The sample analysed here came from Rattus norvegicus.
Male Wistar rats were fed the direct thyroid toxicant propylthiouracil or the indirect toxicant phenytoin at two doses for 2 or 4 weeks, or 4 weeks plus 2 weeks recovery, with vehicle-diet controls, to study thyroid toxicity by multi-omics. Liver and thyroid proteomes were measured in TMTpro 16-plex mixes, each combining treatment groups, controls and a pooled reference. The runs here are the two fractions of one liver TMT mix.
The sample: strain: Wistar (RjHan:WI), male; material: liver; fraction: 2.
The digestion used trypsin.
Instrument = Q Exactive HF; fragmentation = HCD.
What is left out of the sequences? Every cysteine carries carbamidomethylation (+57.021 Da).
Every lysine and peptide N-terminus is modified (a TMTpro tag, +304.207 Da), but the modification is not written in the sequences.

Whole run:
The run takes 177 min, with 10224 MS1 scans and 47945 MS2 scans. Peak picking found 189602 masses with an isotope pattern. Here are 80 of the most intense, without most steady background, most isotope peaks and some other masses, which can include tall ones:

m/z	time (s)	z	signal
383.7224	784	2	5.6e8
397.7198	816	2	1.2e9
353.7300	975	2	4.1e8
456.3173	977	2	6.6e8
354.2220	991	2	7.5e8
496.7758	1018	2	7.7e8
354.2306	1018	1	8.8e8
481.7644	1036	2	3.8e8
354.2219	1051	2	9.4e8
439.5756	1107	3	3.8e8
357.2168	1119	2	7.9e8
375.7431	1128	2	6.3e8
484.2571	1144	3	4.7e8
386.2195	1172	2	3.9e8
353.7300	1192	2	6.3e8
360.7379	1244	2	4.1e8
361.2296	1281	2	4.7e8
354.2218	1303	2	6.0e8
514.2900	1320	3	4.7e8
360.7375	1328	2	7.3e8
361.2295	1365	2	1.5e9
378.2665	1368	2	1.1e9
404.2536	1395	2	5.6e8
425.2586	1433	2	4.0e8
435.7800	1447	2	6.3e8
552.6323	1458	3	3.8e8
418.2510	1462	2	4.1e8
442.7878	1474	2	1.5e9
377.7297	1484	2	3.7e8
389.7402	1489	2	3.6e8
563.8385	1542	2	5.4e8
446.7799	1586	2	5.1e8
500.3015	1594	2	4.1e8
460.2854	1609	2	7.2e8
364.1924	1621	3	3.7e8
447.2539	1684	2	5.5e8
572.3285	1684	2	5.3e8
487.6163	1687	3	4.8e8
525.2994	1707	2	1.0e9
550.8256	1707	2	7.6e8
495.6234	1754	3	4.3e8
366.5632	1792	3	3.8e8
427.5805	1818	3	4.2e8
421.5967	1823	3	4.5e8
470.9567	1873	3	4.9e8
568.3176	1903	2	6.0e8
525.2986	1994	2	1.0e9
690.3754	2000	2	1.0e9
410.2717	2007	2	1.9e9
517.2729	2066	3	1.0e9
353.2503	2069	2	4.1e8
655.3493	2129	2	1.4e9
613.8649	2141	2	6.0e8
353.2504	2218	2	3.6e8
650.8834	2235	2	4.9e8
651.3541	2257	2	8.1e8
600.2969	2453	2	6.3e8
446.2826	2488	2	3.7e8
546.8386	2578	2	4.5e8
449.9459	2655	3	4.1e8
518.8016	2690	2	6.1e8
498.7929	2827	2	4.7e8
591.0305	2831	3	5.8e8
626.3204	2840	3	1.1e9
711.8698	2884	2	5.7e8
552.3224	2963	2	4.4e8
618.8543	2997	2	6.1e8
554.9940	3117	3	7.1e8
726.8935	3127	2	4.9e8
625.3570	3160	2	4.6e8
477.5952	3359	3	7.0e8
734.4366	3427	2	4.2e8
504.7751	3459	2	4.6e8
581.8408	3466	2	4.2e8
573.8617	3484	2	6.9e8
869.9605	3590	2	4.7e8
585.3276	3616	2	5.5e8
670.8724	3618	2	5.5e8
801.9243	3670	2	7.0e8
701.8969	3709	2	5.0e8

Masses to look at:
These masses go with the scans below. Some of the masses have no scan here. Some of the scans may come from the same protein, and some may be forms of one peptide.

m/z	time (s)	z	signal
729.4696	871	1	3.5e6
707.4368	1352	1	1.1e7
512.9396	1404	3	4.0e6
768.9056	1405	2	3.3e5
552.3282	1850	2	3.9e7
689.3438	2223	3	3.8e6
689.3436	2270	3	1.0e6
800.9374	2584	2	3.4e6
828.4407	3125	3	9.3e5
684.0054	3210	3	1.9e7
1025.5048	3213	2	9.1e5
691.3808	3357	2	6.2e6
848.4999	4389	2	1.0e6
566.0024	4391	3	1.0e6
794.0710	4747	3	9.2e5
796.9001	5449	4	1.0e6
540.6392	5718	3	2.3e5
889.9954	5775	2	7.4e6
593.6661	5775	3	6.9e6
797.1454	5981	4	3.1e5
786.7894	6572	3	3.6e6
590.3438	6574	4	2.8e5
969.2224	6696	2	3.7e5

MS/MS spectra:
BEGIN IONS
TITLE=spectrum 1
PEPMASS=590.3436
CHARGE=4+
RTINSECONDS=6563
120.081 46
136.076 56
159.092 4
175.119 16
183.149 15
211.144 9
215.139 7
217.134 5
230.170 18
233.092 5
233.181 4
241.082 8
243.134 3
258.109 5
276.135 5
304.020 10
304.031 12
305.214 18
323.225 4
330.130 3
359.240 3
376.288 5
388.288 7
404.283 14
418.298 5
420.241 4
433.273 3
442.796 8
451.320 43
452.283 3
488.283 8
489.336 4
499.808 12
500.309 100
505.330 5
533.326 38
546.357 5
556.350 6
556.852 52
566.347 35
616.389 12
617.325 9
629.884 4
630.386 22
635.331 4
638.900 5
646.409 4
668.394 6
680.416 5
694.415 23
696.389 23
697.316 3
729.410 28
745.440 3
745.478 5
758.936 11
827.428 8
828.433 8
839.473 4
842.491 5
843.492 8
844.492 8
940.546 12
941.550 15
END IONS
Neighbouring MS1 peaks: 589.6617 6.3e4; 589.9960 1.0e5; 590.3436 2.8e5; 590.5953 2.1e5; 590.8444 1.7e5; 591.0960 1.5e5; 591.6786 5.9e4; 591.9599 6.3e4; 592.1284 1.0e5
Top hit: FKDIFQEIYDK
Reliability: 99%
Fragment assignments: {"imm F": 120.08, "imm Y": 136.08, "int. EI-CO": 215.14, "int. EI": 243.13, "int. QE": 258.11, "int. FQ": 276.14, "tag ion": 305.21, "b2++": 442.80, "y1": 451.32, "b1": 452.28, "b3++": 500.31, "b4++": 556.85, "y2": 566.35, "b5++": 630.39, "b6++": 694.42, "y3": 729.41, "b7++": 758.94, "y4": 842.49}

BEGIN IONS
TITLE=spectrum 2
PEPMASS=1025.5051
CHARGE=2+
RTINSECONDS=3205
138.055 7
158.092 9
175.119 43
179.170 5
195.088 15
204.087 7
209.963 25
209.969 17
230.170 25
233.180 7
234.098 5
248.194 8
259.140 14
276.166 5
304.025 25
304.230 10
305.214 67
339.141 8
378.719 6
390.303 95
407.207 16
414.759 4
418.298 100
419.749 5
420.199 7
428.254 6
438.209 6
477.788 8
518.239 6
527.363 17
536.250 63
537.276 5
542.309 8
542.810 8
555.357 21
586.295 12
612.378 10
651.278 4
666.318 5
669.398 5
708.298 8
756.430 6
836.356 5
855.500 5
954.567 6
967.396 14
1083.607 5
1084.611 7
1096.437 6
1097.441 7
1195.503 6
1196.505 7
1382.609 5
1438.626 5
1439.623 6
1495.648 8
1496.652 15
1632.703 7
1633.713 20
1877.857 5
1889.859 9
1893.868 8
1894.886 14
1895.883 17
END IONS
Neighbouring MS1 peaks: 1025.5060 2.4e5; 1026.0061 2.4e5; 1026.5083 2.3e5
Top hit: IHGGSVVEMQGDEMTR
Reliability: 99%
Fragment assignments: {"y1-NH3": 158.09, "y1": 175.12, "int. HG": 195.09, "y2-NH3": 259.14, "y2": 276.17, "tag ion": 305.21, "int. HGGS": 339.14, "a1": 390.30, "y3": 407.21, "b1": 418.30, "y4-H2O": 518.24, "a2": 527.36, "y4": 536.25, "b8++": 542.31, "b8++ M+1": 542.81, "b2": 555.36, "b3": 612.38, "y5": 651.28, "b4": 669.40, "y6": 708.30, "b5": 756.43, "y7": 836.36, "b6": 855.50, "b7": 954.57, "y8": 967.40, "b8": 1083.61, "b8 M+1": 1084.61, "y9": 1096.44, "y9 M+1": 1097.44, "y10": 1195.50, "y10 M+1": 1196.51, "y13": 1438.63, "y13 M+1": 1439.62, "y14": 1495.65, "y14 M+1": 1496.65, "y15": 1632.70}

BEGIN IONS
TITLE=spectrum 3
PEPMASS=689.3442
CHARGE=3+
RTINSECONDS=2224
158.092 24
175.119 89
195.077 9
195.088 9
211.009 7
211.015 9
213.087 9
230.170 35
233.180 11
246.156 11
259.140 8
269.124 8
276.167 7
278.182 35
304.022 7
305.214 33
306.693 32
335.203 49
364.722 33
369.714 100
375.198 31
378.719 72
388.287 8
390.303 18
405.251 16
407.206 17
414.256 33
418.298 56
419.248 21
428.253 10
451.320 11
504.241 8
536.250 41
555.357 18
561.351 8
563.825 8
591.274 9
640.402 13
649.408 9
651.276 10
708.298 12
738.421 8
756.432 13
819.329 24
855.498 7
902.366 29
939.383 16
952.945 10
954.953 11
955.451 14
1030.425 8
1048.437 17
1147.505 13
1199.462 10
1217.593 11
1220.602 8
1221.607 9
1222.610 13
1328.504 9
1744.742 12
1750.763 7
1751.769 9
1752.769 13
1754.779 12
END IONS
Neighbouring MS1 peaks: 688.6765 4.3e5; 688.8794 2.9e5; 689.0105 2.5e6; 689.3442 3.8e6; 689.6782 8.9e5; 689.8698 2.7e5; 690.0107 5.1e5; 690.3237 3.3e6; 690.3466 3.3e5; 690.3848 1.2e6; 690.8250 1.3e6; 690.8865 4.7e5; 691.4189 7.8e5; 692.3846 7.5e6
Relative to scan 2, the neutral mass is about 16.02 Da heavier. Recurring here: that scan's b5, b6, y1, y2, y3, y4, y5 and y6.
Top hit: IHGGSVVEM[Oxidation]QGDEMTR
Reliability: 90%
Fragment assignments: {"y1-NH3": 158.09, "y1": 175.12, "int. HG": 195.09, "y2-NH3": 259.14, "y2": 276.17, "b2++": 278.18, "tag ion": 305.21, "b3++": 306.69, "b4++": 335.20, "b5-H2O++": 369.71, "b5++": 378.72, "a1": 390.30, "y3": 407.21, "b1": 418.30, "b6-H2O++": 419.25, "b6++": 428.25, "y4": 536.25, "b2": 555.36, "y5": 651.28, "y6": 708.30, "b5-H2O": 738.42, "b5": 756.43, "y7-NH3": 819.33, "b6": 855.50, "y9-CH4SO": 1048.44, "y10-CH4SO": 1147.51}

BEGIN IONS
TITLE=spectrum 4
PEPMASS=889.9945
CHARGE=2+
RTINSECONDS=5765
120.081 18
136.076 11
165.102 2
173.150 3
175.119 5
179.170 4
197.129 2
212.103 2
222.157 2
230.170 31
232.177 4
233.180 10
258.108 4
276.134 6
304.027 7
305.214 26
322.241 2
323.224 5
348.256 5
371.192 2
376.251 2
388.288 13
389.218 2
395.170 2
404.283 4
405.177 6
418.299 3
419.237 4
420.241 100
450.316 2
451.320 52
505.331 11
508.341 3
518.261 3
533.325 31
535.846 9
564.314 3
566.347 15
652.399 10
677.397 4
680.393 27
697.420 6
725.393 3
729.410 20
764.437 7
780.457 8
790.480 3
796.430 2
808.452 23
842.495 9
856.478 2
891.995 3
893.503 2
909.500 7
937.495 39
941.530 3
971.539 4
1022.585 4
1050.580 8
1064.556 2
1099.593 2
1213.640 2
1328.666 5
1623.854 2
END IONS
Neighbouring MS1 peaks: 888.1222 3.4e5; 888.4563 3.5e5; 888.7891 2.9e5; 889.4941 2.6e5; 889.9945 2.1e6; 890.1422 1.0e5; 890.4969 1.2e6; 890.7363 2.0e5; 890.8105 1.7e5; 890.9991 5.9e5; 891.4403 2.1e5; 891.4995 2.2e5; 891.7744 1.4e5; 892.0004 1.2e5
Against scan 1, this peptide measures about 579.37 Da lighter. The peaks in common include that scan's y1, y2, y3 and y4.
Top hit: DIFQEIYDK
Reliability: 99%
Fragment assignments: {"imm F": 120.08, "imm Y": 136.08, "int. QE": 258.11, "int. FQ": 276.13, "tag ion": 305.21, "int. QEI": 371.19, "int. IFQ": 389.22, "int. FQE": 405.18, "b1": 420.24, "y1": 451.32, "a2": 505.33, "int. IFQE": 518.26, "b2": 533.33, "y2": 566.35, "a3": 652.40, "b3": 680.39, "y3": 729.41, "a4": 780.46, "b4": 808.45, "y4": 842.50, "a5": 909.50, "b5": 937.50, "y5": 971.54, "a6": 1022.59, "b6": 1050.58, "y6": 1099.59, "b7": 1213.64, "b8": 1328.67}

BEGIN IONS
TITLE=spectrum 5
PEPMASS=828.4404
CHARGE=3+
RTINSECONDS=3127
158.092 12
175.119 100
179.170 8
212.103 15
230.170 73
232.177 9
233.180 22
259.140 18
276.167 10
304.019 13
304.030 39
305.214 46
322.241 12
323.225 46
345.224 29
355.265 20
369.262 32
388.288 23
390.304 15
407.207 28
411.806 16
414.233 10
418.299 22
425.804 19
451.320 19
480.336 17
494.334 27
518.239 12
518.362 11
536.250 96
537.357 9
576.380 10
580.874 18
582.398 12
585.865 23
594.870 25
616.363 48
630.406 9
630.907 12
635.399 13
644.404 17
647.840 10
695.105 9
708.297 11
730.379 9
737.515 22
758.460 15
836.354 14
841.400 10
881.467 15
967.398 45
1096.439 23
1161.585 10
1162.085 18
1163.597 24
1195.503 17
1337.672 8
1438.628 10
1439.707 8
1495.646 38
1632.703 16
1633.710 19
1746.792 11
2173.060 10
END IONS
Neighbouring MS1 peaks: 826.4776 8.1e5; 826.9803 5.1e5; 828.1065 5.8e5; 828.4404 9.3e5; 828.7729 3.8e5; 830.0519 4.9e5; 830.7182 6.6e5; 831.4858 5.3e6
Top hit: KIHGGSVVEMQGDEMTR selected as M+1
Reliability: 99%
Fragment assignments: {"y1-NH3": 158.09, "y1": 175.12, "y2-NH3": 259.14, "y2": 276.17, "tag ion": 305.21, "b1++": 369.26, "y3": 407.21, "b2++": 425.80, "b3++": 494.33, "y4-H2O": 518.24, "y4": 536.25, "b6-H2O++": 585.87, "b6++": 594.87, "b7-H2O++": 635.40, "b7++": 644.40, "y6": 708.30, "b1": 737.52, "b9++": 758.46, "y7": 836.35, "y8": 967.40, "y9": 1096.44, "y10": 1195.50, "y13": 1438.63, "y14": 1495.65, "y15": 1632.70, "y15 M+1": 1633.71}

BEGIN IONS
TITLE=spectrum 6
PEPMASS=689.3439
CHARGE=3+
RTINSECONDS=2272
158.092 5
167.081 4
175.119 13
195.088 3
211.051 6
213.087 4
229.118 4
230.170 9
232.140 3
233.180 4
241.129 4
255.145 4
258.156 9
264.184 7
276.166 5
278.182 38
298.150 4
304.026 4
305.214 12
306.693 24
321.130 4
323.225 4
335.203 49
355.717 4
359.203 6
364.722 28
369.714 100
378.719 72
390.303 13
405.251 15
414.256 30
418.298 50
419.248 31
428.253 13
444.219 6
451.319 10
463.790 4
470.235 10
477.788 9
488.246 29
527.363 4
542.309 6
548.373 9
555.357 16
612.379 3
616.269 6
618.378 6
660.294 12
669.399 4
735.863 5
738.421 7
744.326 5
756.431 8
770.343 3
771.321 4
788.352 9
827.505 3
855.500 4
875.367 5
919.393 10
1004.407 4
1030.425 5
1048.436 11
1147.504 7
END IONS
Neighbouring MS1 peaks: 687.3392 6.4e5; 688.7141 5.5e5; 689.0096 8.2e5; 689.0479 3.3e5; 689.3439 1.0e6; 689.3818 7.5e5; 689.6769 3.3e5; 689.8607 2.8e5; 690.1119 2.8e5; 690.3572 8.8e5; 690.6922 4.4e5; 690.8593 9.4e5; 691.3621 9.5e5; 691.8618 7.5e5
Same precursor as scan 3. Recurring here: that scan's b3++, b4++, b5, b5++, b6, b6++, y1 and y2.
Top hit: IHGGSVVEM[Oxidation]QGDEMTR
Reliability: 85%
Alternative assignments: IHGGSVVEMQGDEM[Oxidation]TR [5%]
Fragment assignments for the first candidate: {"y1-NH3": 158.09, "y1": 175.12, "int. HG": 195.09, "int. VE": 229.12, "y2-H2O": 258.16, "y2": 276.17, "b2++": 278.18, "tag ion": 305.21, "b3++": 306.69, "b4++": 335.20, "b5-H2O++": 369.71, "b5++": 378.72, "a1": 390.30, "b1": 418.30, "b6-H2O++": 419.25, "b6++": 428.25, "b7++": 477.79, "a2": 527.36, "b8++": 542.31, "b2": 555.36, "b3": 612.38, "b4": 669.40, "b5-H2O": 738.42, "b5": 756.43, "a6": 827.51, "b6": 855.50, "y8-CH4SO": 919.39, "y9-CH4SO": 1048.44, "y10-CH4SO": 1147.50}

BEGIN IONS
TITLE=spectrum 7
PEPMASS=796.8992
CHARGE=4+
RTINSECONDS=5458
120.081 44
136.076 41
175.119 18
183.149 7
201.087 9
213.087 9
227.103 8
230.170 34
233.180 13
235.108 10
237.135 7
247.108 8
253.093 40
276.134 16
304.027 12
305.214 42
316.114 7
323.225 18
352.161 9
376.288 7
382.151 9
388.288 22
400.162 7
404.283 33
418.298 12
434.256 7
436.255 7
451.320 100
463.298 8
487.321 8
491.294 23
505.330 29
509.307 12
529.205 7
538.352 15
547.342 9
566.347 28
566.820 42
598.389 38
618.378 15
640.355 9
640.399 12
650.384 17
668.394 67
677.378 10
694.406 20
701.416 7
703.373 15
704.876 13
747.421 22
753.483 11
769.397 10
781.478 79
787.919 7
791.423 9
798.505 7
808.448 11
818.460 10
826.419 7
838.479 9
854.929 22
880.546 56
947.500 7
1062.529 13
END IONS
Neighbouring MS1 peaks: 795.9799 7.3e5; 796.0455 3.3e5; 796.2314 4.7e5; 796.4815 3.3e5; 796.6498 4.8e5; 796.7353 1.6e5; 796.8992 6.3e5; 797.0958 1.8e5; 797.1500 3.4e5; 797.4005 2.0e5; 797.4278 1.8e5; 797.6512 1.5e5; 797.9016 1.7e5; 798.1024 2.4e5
Top hit: VTYLVHDFEEGGGVAMGM[Oxidation]YNQDK
Reliability: 50%
Alternative assignments: VTYLVHDFEEGGGVAM[Oxidation]GMYNQDK [40%]
Fragment assignments for the first candidate: {"imm F": 120.08, "imm Y": 136.08, "int. VH": 237.14, "int. HD": 253.09, "tag ion": 305.21, "int. EEG": 316.11, "int. VHD": 352.16, "a1": 376.29, "int. HDF": 400.16, "b1": 404.28, "y1": 451.32, "b2-H2O": 487.32, "b2": 505.33, "b6++": 509.31, "int. HDFE": 529.21, "y2": 566.35, "b7++": 566.82, "b8++": 640.36, "a3": 640.40, "b3-H2O": 650.38, "b3": 668.39, "y3-NH3": 677.38, "y3": 694.41, "b9++": 704.88, "a4": 753.48, "b10++": 769.40, "b4": 781.48, "y4-NH3": 791.42, "y4": 808.45, "b12++": 826.42, "b13++": 854.93, "b5": 880.55}

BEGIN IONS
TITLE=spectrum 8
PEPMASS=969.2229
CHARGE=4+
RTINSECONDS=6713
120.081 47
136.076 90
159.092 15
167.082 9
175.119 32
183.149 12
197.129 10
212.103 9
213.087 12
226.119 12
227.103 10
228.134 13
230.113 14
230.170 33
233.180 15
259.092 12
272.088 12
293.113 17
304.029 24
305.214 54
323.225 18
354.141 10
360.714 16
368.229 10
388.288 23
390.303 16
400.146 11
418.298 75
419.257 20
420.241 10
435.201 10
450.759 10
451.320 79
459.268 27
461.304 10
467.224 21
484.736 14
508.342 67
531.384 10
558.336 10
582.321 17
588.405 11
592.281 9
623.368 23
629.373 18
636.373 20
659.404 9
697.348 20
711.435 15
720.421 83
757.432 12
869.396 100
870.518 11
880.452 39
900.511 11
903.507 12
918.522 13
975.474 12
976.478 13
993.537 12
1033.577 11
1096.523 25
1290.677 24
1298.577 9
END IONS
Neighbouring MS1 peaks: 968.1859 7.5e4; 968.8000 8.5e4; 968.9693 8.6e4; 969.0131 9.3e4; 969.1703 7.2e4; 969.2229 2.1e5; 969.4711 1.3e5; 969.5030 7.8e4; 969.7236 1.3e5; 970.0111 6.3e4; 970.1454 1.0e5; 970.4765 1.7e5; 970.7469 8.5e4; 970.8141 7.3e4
Top hit: NYDGDVQSDSVAQGYGSLGMMTSVLICPDGK selected as M+1
Reliability: 90%
Fragment assignments: {"imm Y": 136.08, "int. PD": 213.09, "int. VQ": 228.13, "tag ion": 305.21, "y4++": 360.71, "b1": 419.26, "y1": 451.32, "y2": 508.34, "b2": 582.32, "y3": 623.37, "b3": 697.35, "y4": 720.42, "b5": 869.40, "y5": 880.45, "y6": 993.54, "b7": 1096.52, "b9": 1298.58}

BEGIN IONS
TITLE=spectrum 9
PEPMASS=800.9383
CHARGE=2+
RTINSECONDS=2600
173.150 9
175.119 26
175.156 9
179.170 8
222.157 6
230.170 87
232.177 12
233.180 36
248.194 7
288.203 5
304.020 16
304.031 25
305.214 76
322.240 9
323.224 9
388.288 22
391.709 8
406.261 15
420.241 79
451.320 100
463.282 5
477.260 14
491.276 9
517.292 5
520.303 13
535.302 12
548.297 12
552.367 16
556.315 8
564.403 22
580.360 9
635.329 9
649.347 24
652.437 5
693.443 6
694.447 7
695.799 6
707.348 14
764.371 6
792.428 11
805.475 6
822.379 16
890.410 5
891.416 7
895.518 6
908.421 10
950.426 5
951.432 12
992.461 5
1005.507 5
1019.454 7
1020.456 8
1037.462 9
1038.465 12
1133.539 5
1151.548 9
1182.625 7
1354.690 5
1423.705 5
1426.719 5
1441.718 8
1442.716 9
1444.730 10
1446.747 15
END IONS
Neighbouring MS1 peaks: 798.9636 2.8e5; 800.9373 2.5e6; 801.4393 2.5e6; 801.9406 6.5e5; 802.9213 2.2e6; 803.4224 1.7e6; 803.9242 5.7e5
Top hit: DATN[Deamidated]DQVTK
Reliability: 95%
Fragment assignments: {"tag ion": 305.21, "b1": 420.24, "y1": 451.32, "a2": 463.28, "b2": 491.28, "y2": 552.37, "b4": 707.35, "parent-NH3++": 792.43, "b5": 822.38}

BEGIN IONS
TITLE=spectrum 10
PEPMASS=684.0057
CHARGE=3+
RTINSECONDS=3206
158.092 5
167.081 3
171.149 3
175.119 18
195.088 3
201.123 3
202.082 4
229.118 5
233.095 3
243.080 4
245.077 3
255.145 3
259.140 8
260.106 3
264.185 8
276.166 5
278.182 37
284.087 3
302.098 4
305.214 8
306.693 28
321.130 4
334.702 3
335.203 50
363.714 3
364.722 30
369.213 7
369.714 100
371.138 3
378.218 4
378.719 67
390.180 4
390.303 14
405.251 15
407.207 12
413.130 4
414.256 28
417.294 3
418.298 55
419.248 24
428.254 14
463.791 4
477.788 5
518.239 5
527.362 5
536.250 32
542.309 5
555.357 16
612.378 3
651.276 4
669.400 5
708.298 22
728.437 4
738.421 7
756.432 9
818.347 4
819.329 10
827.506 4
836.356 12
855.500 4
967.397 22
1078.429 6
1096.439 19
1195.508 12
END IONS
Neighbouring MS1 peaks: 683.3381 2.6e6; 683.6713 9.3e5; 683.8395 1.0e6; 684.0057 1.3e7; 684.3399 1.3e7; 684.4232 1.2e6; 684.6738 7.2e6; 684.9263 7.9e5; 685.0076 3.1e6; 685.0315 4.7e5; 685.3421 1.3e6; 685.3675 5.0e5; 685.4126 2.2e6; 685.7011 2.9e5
Same neutral mass as scan 2, in a different charge state and at about the same time. Shared peaks include that scan's y3, y4, y5, y6, y7, y8, y9 and y10.
Top hit: IHGGSVVEMQGDEMTR
Reliability: 99%
Fragment assignments: {"y1-NH3": 158.09, "y1": 175.12, "int. HG": 195.09, "int. VE-CO": 201.12, "int. GGS": 202.08, "int. VE": 229.12, "int. MT": 233.10, "int. DE": 245.08, "y2-NH3": 259.14, "int. MQ": 260.11, "y2": 276.17, "b2++": 278.18, "int. GDE-H2O": 284.09, "int. GDE": 302.10, "tag ion": 305.21, "b3++": 306.69, "b4++": 335.20, "b5-H2O++": 369.71, "b5++": 378.72, "y3-NH3": 390.18, "a1": 390.30, "y3": 407.21, "b1": 418.30, "b6-H2O++": 419.25, "b6++": 428.25, "b7++": 477.79, "y4-H2O": 518.24, "a2": 527.36, "y4": 536.25, "b8++": 542.31, "b2": 555.36, "b3": 612.38, "y5": 651.28, "b4": 669.40, "y6": 708.30, "a5": 728.44, "b5-H2O": 738.42, "b5": 756.43, "y7-H2O": 818.35, "y7-NH3": 819.33, "a6": 827.51, "y7": 836.36, "b6": 855.50, "y8": 967.40, "y9-H2O": 1078.43, "y9": 1096.44, "y10": 1195.51}

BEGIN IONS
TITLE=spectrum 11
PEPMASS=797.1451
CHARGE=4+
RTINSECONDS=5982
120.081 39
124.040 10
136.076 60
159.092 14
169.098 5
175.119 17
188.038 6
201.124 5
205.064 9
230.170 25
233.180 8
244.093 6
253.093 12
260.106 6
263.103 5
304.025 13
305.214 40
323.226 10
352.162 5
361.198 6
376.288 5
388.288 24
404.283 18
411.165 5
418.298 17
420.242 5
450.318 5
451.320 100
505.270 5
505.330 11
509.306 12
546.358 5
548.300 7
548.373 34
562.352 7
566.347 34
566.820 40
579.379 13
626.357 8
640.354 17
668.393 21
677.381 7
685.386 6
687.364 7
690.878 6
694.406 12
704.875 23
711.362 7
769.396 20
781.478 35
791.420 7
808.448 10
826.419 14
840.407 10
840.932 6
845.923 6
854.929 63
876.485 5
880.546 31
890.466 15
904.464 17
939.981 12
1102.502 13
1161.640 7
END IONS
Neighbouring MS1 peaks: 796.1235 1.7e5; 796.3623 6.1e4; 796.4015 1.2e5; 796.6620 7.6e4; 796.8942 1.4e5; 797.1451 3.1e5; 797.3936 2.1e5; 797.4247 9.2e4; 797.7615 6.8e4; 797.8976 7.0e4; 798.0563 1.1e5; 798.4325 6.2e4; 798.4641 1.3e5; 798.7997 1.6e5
Top hit: VTYLVHDFEEGGGVAMGM[Oxidation]YNQDK selected as M+1
Reliability: 55%
Alternative assignments: VTYLVHDFEEGGGVAM[Oxidation]GMYNQDK selected as M+1 [40%]
Fragment assignments for the first candidate: {"imm F": 120.08, "imm Y": 136.08, "int. GM[Oxidation]": 205.06, "int. QD": 244.09, "int. HD": 253.09, "int. AMG": 260.11, "int. DF": 263.10, "tag ion": 305.21, "int. VHD": 352.16, "a1": 376.29, "b1": 404.28, "y1": 451.32, "b2": 505.33, "b6++": 509.31, "y2": 566.35, "b7++": 566.82, "b8++": 640.35, "b3": 668.39, "y3-NH3": 677.38, "y3": 694.41, "b9++": 704.88, "b10++": 769.40, "b4": 781.48, "y4-NH3": 791.42, "y4": 808.45, "b12++": 826.42, "b13-H2O++": 845.92, "b13++": 854.93, "b5": 880.55, "b14++": 904.46, "b15++": 939.98}

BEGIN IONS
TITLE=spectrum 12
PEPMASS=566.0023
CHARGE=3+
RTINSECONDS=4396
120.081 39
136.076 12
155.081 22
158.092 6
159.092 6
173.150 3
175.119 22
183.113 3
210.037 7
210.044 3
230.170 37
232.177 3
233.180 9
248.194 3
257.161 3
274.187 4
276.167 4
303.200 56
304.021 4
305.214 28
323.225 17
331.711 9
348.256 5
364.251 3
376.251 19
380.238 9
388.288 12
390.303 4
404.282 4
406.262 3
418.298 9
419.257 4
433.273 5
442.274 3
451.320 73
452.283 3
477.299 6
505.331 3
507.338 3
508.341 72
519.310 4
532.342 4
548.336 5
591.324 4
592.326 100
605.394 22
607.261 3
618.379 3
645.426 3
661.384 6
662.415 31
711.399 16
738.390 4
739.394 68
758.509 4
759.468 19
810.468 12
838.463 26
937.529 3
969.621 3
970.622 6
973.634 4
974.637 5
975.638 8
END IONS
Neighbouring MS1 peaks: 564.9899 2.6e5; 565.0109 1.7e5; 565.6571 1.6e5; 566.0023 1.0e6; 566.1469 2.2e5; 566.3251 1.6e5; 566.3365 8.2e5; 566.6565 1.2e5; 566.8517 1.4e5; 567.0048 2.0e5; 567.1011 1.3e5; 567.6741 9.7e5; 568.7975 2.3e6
Top hit: ATDFVVPGPGK
Reliability: 99%
Fragment assignments: {"imm F": 120.08, "int. PG": 155.08, "y3++": 303.20, "tag ion": 305.21, "y4++": 331.71, "a1": 348.26, "b1": 376.25, "y5++": 380.24, "y1": 451.32, "b2": 477.30, "y2": 508.34, "b3": 592.33, "y3": 605.39, "y4": 662.42, "a4": 711.40, "b4": 739.39, "y5": 759.47, "a5": 810.47, "b5": 838.46, "b6": 937.53}

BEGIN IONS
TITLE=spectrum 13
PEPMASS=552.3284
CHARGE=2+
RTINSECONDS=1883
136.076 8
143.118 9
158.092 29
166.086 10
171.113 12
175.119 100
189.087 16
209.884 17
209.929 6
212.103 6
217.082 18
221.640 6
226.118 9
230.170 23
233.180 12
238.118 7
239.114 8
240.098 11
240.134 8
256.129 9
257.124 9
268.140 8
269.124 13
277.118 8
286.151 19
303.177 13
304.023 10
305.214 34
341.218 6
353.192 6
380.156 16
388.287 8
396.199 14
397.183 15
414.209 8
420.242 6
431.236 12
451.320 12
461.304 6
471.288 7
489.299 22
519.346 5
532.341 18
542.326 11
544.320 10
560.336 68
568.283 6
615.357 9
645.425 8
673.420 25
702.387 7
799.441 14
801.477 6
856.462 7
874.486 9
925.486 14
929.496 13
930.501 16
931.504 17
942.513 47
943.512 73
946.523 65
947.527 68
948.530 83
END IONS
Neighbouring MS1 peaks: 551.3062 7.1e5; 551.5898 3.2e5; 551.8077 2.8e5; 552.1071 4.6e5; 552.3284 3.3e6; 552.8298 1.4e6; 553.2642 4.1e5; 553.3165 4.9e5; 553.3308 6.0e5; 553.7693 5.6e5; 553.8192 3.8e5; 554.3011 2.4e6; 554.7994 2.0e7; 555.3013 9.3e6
Top hit: PSAIQQR
Reliability: 90%
Fragment assignments: {"y1-NH3": 158.09, "y1": 175.12, "y2-NH3": 286.15, "y2": 303.18, "tag ion": 305.21, "y3-NH3": 414.21, "y3": 431.24, "a2": 461.30, "b2-H2O": 471.29, "b2": 489.30, "a3": 532.34, "b3-H2O": 542.33, "y4": 544.32, "b3": 560.34, "y5": 615.36, "a4": 645.43, "b4": 673.42, "y6": 702.39, "b5": 801.48}

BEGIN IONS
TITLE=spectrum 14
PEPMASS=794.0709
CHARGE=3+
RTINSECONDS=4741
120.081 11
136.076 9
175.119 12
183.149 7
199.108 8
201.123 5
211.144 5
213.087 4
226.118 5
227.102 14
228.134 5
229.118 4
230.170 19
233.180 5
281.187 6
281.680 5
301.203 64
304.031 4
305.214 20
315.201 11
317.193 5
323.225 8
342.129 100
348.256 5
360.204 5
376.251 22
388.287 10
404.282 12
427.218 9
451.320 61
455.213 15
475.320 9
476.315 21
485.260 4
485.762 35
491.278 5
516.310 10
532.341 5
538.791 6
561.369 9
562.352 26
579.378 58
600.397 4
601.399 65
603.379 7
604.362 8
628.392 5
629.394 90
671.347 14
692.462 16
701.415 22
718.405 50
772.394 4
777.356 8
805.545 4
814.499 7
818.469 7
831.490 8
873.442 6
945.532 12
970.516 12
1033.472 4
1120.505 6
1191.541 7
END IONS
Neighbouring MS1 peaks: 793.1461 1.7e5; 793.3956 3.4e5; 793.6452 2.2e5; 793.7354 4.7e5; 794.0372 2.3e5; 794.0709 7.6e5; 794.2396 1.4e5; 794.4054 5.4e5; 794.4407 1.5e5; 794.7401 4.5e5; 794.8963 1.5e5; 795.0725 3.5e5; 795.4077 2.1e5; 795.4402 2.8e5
Top hit: VAGADINMLASCTTPQEAAR
Reliability: 99%
Fragment assignments: {"y1": 175.12, "tag ion": 305.21, "y3": 317.19, "b1": 404.28, "b2": 475.32, "b3": 532.34, "b4": 603.38, "y6": 671.35, "b5": 718.41, "y7": 772.39, "b6": 831.49, "y8": 873.44, "b7": 945.53, "y9": 1033.47, "y10": 1120.51, "y11": 1191.54}

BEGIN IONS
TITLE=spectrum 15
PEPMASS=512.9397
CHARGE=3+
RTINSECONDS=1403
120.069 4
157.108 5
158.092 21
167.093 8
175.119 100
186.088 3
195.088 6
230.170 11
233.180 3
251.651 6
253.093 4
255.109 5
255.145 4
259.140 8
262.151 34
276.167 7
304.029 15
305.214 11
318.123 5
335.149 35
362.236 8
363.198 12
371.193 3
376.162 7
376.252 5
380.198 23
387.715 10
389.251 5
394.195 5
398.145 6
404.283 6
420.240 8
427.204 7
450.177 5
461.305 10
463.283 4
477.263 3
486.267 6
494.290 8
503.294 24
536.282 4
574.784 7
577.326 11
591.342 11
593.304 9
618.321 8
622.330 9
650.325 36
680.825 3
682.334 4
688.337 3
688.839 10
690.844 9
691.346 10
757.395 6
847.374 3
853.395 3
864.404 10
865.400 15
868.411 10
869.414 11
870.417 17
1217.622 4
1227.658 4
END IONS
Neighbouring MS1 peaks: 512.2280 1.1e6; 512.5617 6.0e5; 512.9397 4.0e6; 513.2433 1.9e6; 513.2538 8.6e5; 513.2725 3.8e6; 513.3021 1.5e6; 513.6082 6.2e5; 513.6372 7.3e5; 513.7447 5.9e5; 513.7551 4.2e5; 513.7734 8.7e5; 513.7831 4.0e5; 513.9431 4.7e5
Top hit: GTNADRDNLTR
Reliability: 99%
Fragment assignments: {"y1-H2O": 157.11, "y1-NH3": 158.09, "y1": 175.12, "y2-NH3": 259.14, "y2": 276.17, "tag ion": 305.21, "b1": 362.24, "y6++": 387.72, "y3": 389.25, "b2": 463.28, "y4-NH3": 486.27, "y4": 503.29, "b8++": 574.78, "b3": 577.33, "y5": 618.32, "y6-NH3": 757.40}

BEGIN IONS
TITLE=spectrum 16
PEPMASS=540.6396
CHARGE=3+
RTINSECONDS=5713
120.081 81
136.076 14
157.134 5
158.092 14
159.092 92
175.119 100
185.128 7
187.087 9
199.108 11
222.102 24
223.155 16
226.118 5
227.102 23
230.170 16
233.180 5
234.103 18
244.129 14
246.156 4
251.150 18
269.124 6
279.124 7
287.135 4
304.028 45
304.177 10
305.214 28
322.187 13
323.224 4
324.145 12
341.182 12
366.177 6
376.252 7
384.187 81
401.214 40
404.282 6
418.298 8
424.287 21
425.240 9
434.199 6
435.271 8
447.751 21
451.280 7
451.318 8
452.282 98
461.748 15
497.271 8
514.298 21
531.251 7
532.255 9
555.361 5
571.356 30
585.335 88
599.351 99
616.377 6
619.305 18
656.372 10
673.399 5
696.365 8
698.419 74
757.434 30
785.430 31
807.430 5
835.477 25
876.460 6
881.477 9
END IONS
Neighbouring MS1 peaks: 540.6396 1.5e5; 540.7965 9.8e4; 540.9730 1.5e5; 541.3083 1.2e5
Top hit: FFWHLALPER
Reliability: 99%
Fragment assignments: {"imm F": 120.08, "int. LA-CO": 157.13, "y1-NH3": 158.09, "imm W": 159.09, "y1": 175.12, "int. LA": 185.13, "int. PE-CO": 199.11, "int. HL-CO": 223.16, "int. PE": 227.10, "int. HL": 251.15, "y2-NH3": 287.14, "tag ion": 305.21, "int. HLA": 322.19, "int. WH": 324.15, "y3-NH3": 384.19, "y3": 401.21, "a1": 424.29, "int. HLAL": 435.27, "b1": 452.28, "b4++": 461.75, "y4-NH3": 497.27, "y4": 514.30, "a2": 571.36, "y5": 585.34, "b2": 599.35, "y6": 698.42, "a3": 757.43, "b3": 785.43, "y7": 835.48}

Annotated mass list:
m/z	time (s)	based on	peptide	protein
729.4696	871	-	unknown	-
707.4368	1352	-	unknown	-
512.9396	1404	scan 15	GTNADRDNLTR	Casp6
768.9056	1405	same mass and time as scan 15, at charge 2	GTNADRDNLTR	Casp6
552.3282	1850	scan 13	PSAIQQR	-
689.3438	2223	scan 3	IHGGSVVEM[Oxidation]QGDEMTR	Idh1
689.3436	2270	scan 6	IHGGSVVEM[Oxidation]QGDEMTR (site uncertain)	Idh1
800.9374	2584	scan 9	DATN[Deamidated]DQVTK	Idh1
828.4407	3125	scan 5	KIHGGSVVEMQGDEMTR selected as M+1	Idh1
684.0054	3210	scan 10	IHGGSVVEMQGDEMTR	Idh1
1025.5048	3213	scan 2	IHGGSVVEMQGDEMTR	Idh1
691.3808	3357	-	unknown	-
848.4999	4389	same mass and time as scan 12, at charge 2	ATDFVVPGPGK	Idh1
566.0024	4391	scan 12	ATDFVVPGPGK	Idh1
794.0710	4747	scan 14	VAGADINMLASCTTPQEAAR	Hadha
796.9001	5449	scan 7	VTYLVHDFEEGGGVAMGM[Oxidation]YNQDK (site uncertain)	Idh1
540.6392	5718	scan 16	FFWHLALPER	Casp6
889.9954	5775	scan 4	DIFQEIYDK	Idh1
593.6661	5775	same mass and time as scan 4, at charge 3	DIFQEIYDK	Idh1
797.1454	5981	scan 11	VTYLVHDFEEGGGVAMGM[Oxidation]YNQDK selected as M+1 (site uncertain)	Idh1
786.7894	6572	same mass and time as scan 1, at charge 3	FKDIFQEIYDK	Idh1
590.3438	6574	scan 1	FKDIFQEIYDK	Idh1
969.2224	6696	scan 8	NYDGDVQSDSVAQGYGSLGMMTSVLICPDGK selected as M+1	Idh1

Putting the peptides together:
- Scans 1, 2, 3, 4, 5, 6, 7, 8, 9, 10, 11 and 12: 8 peptides of Isocitrate dehydrogenase [NADP] cytoplasmic (Idh1, P41562). These scans cover residues 4-20, 50-58, 141-151, 165-187, 223-233 and 271-301 of its 414 residues.
- Scans 15 and 16: 2 peptides of Caspase-6 (Casp6, Q6AZ23). These scans cover residues 38-47 and 49-59 of its 277 residues.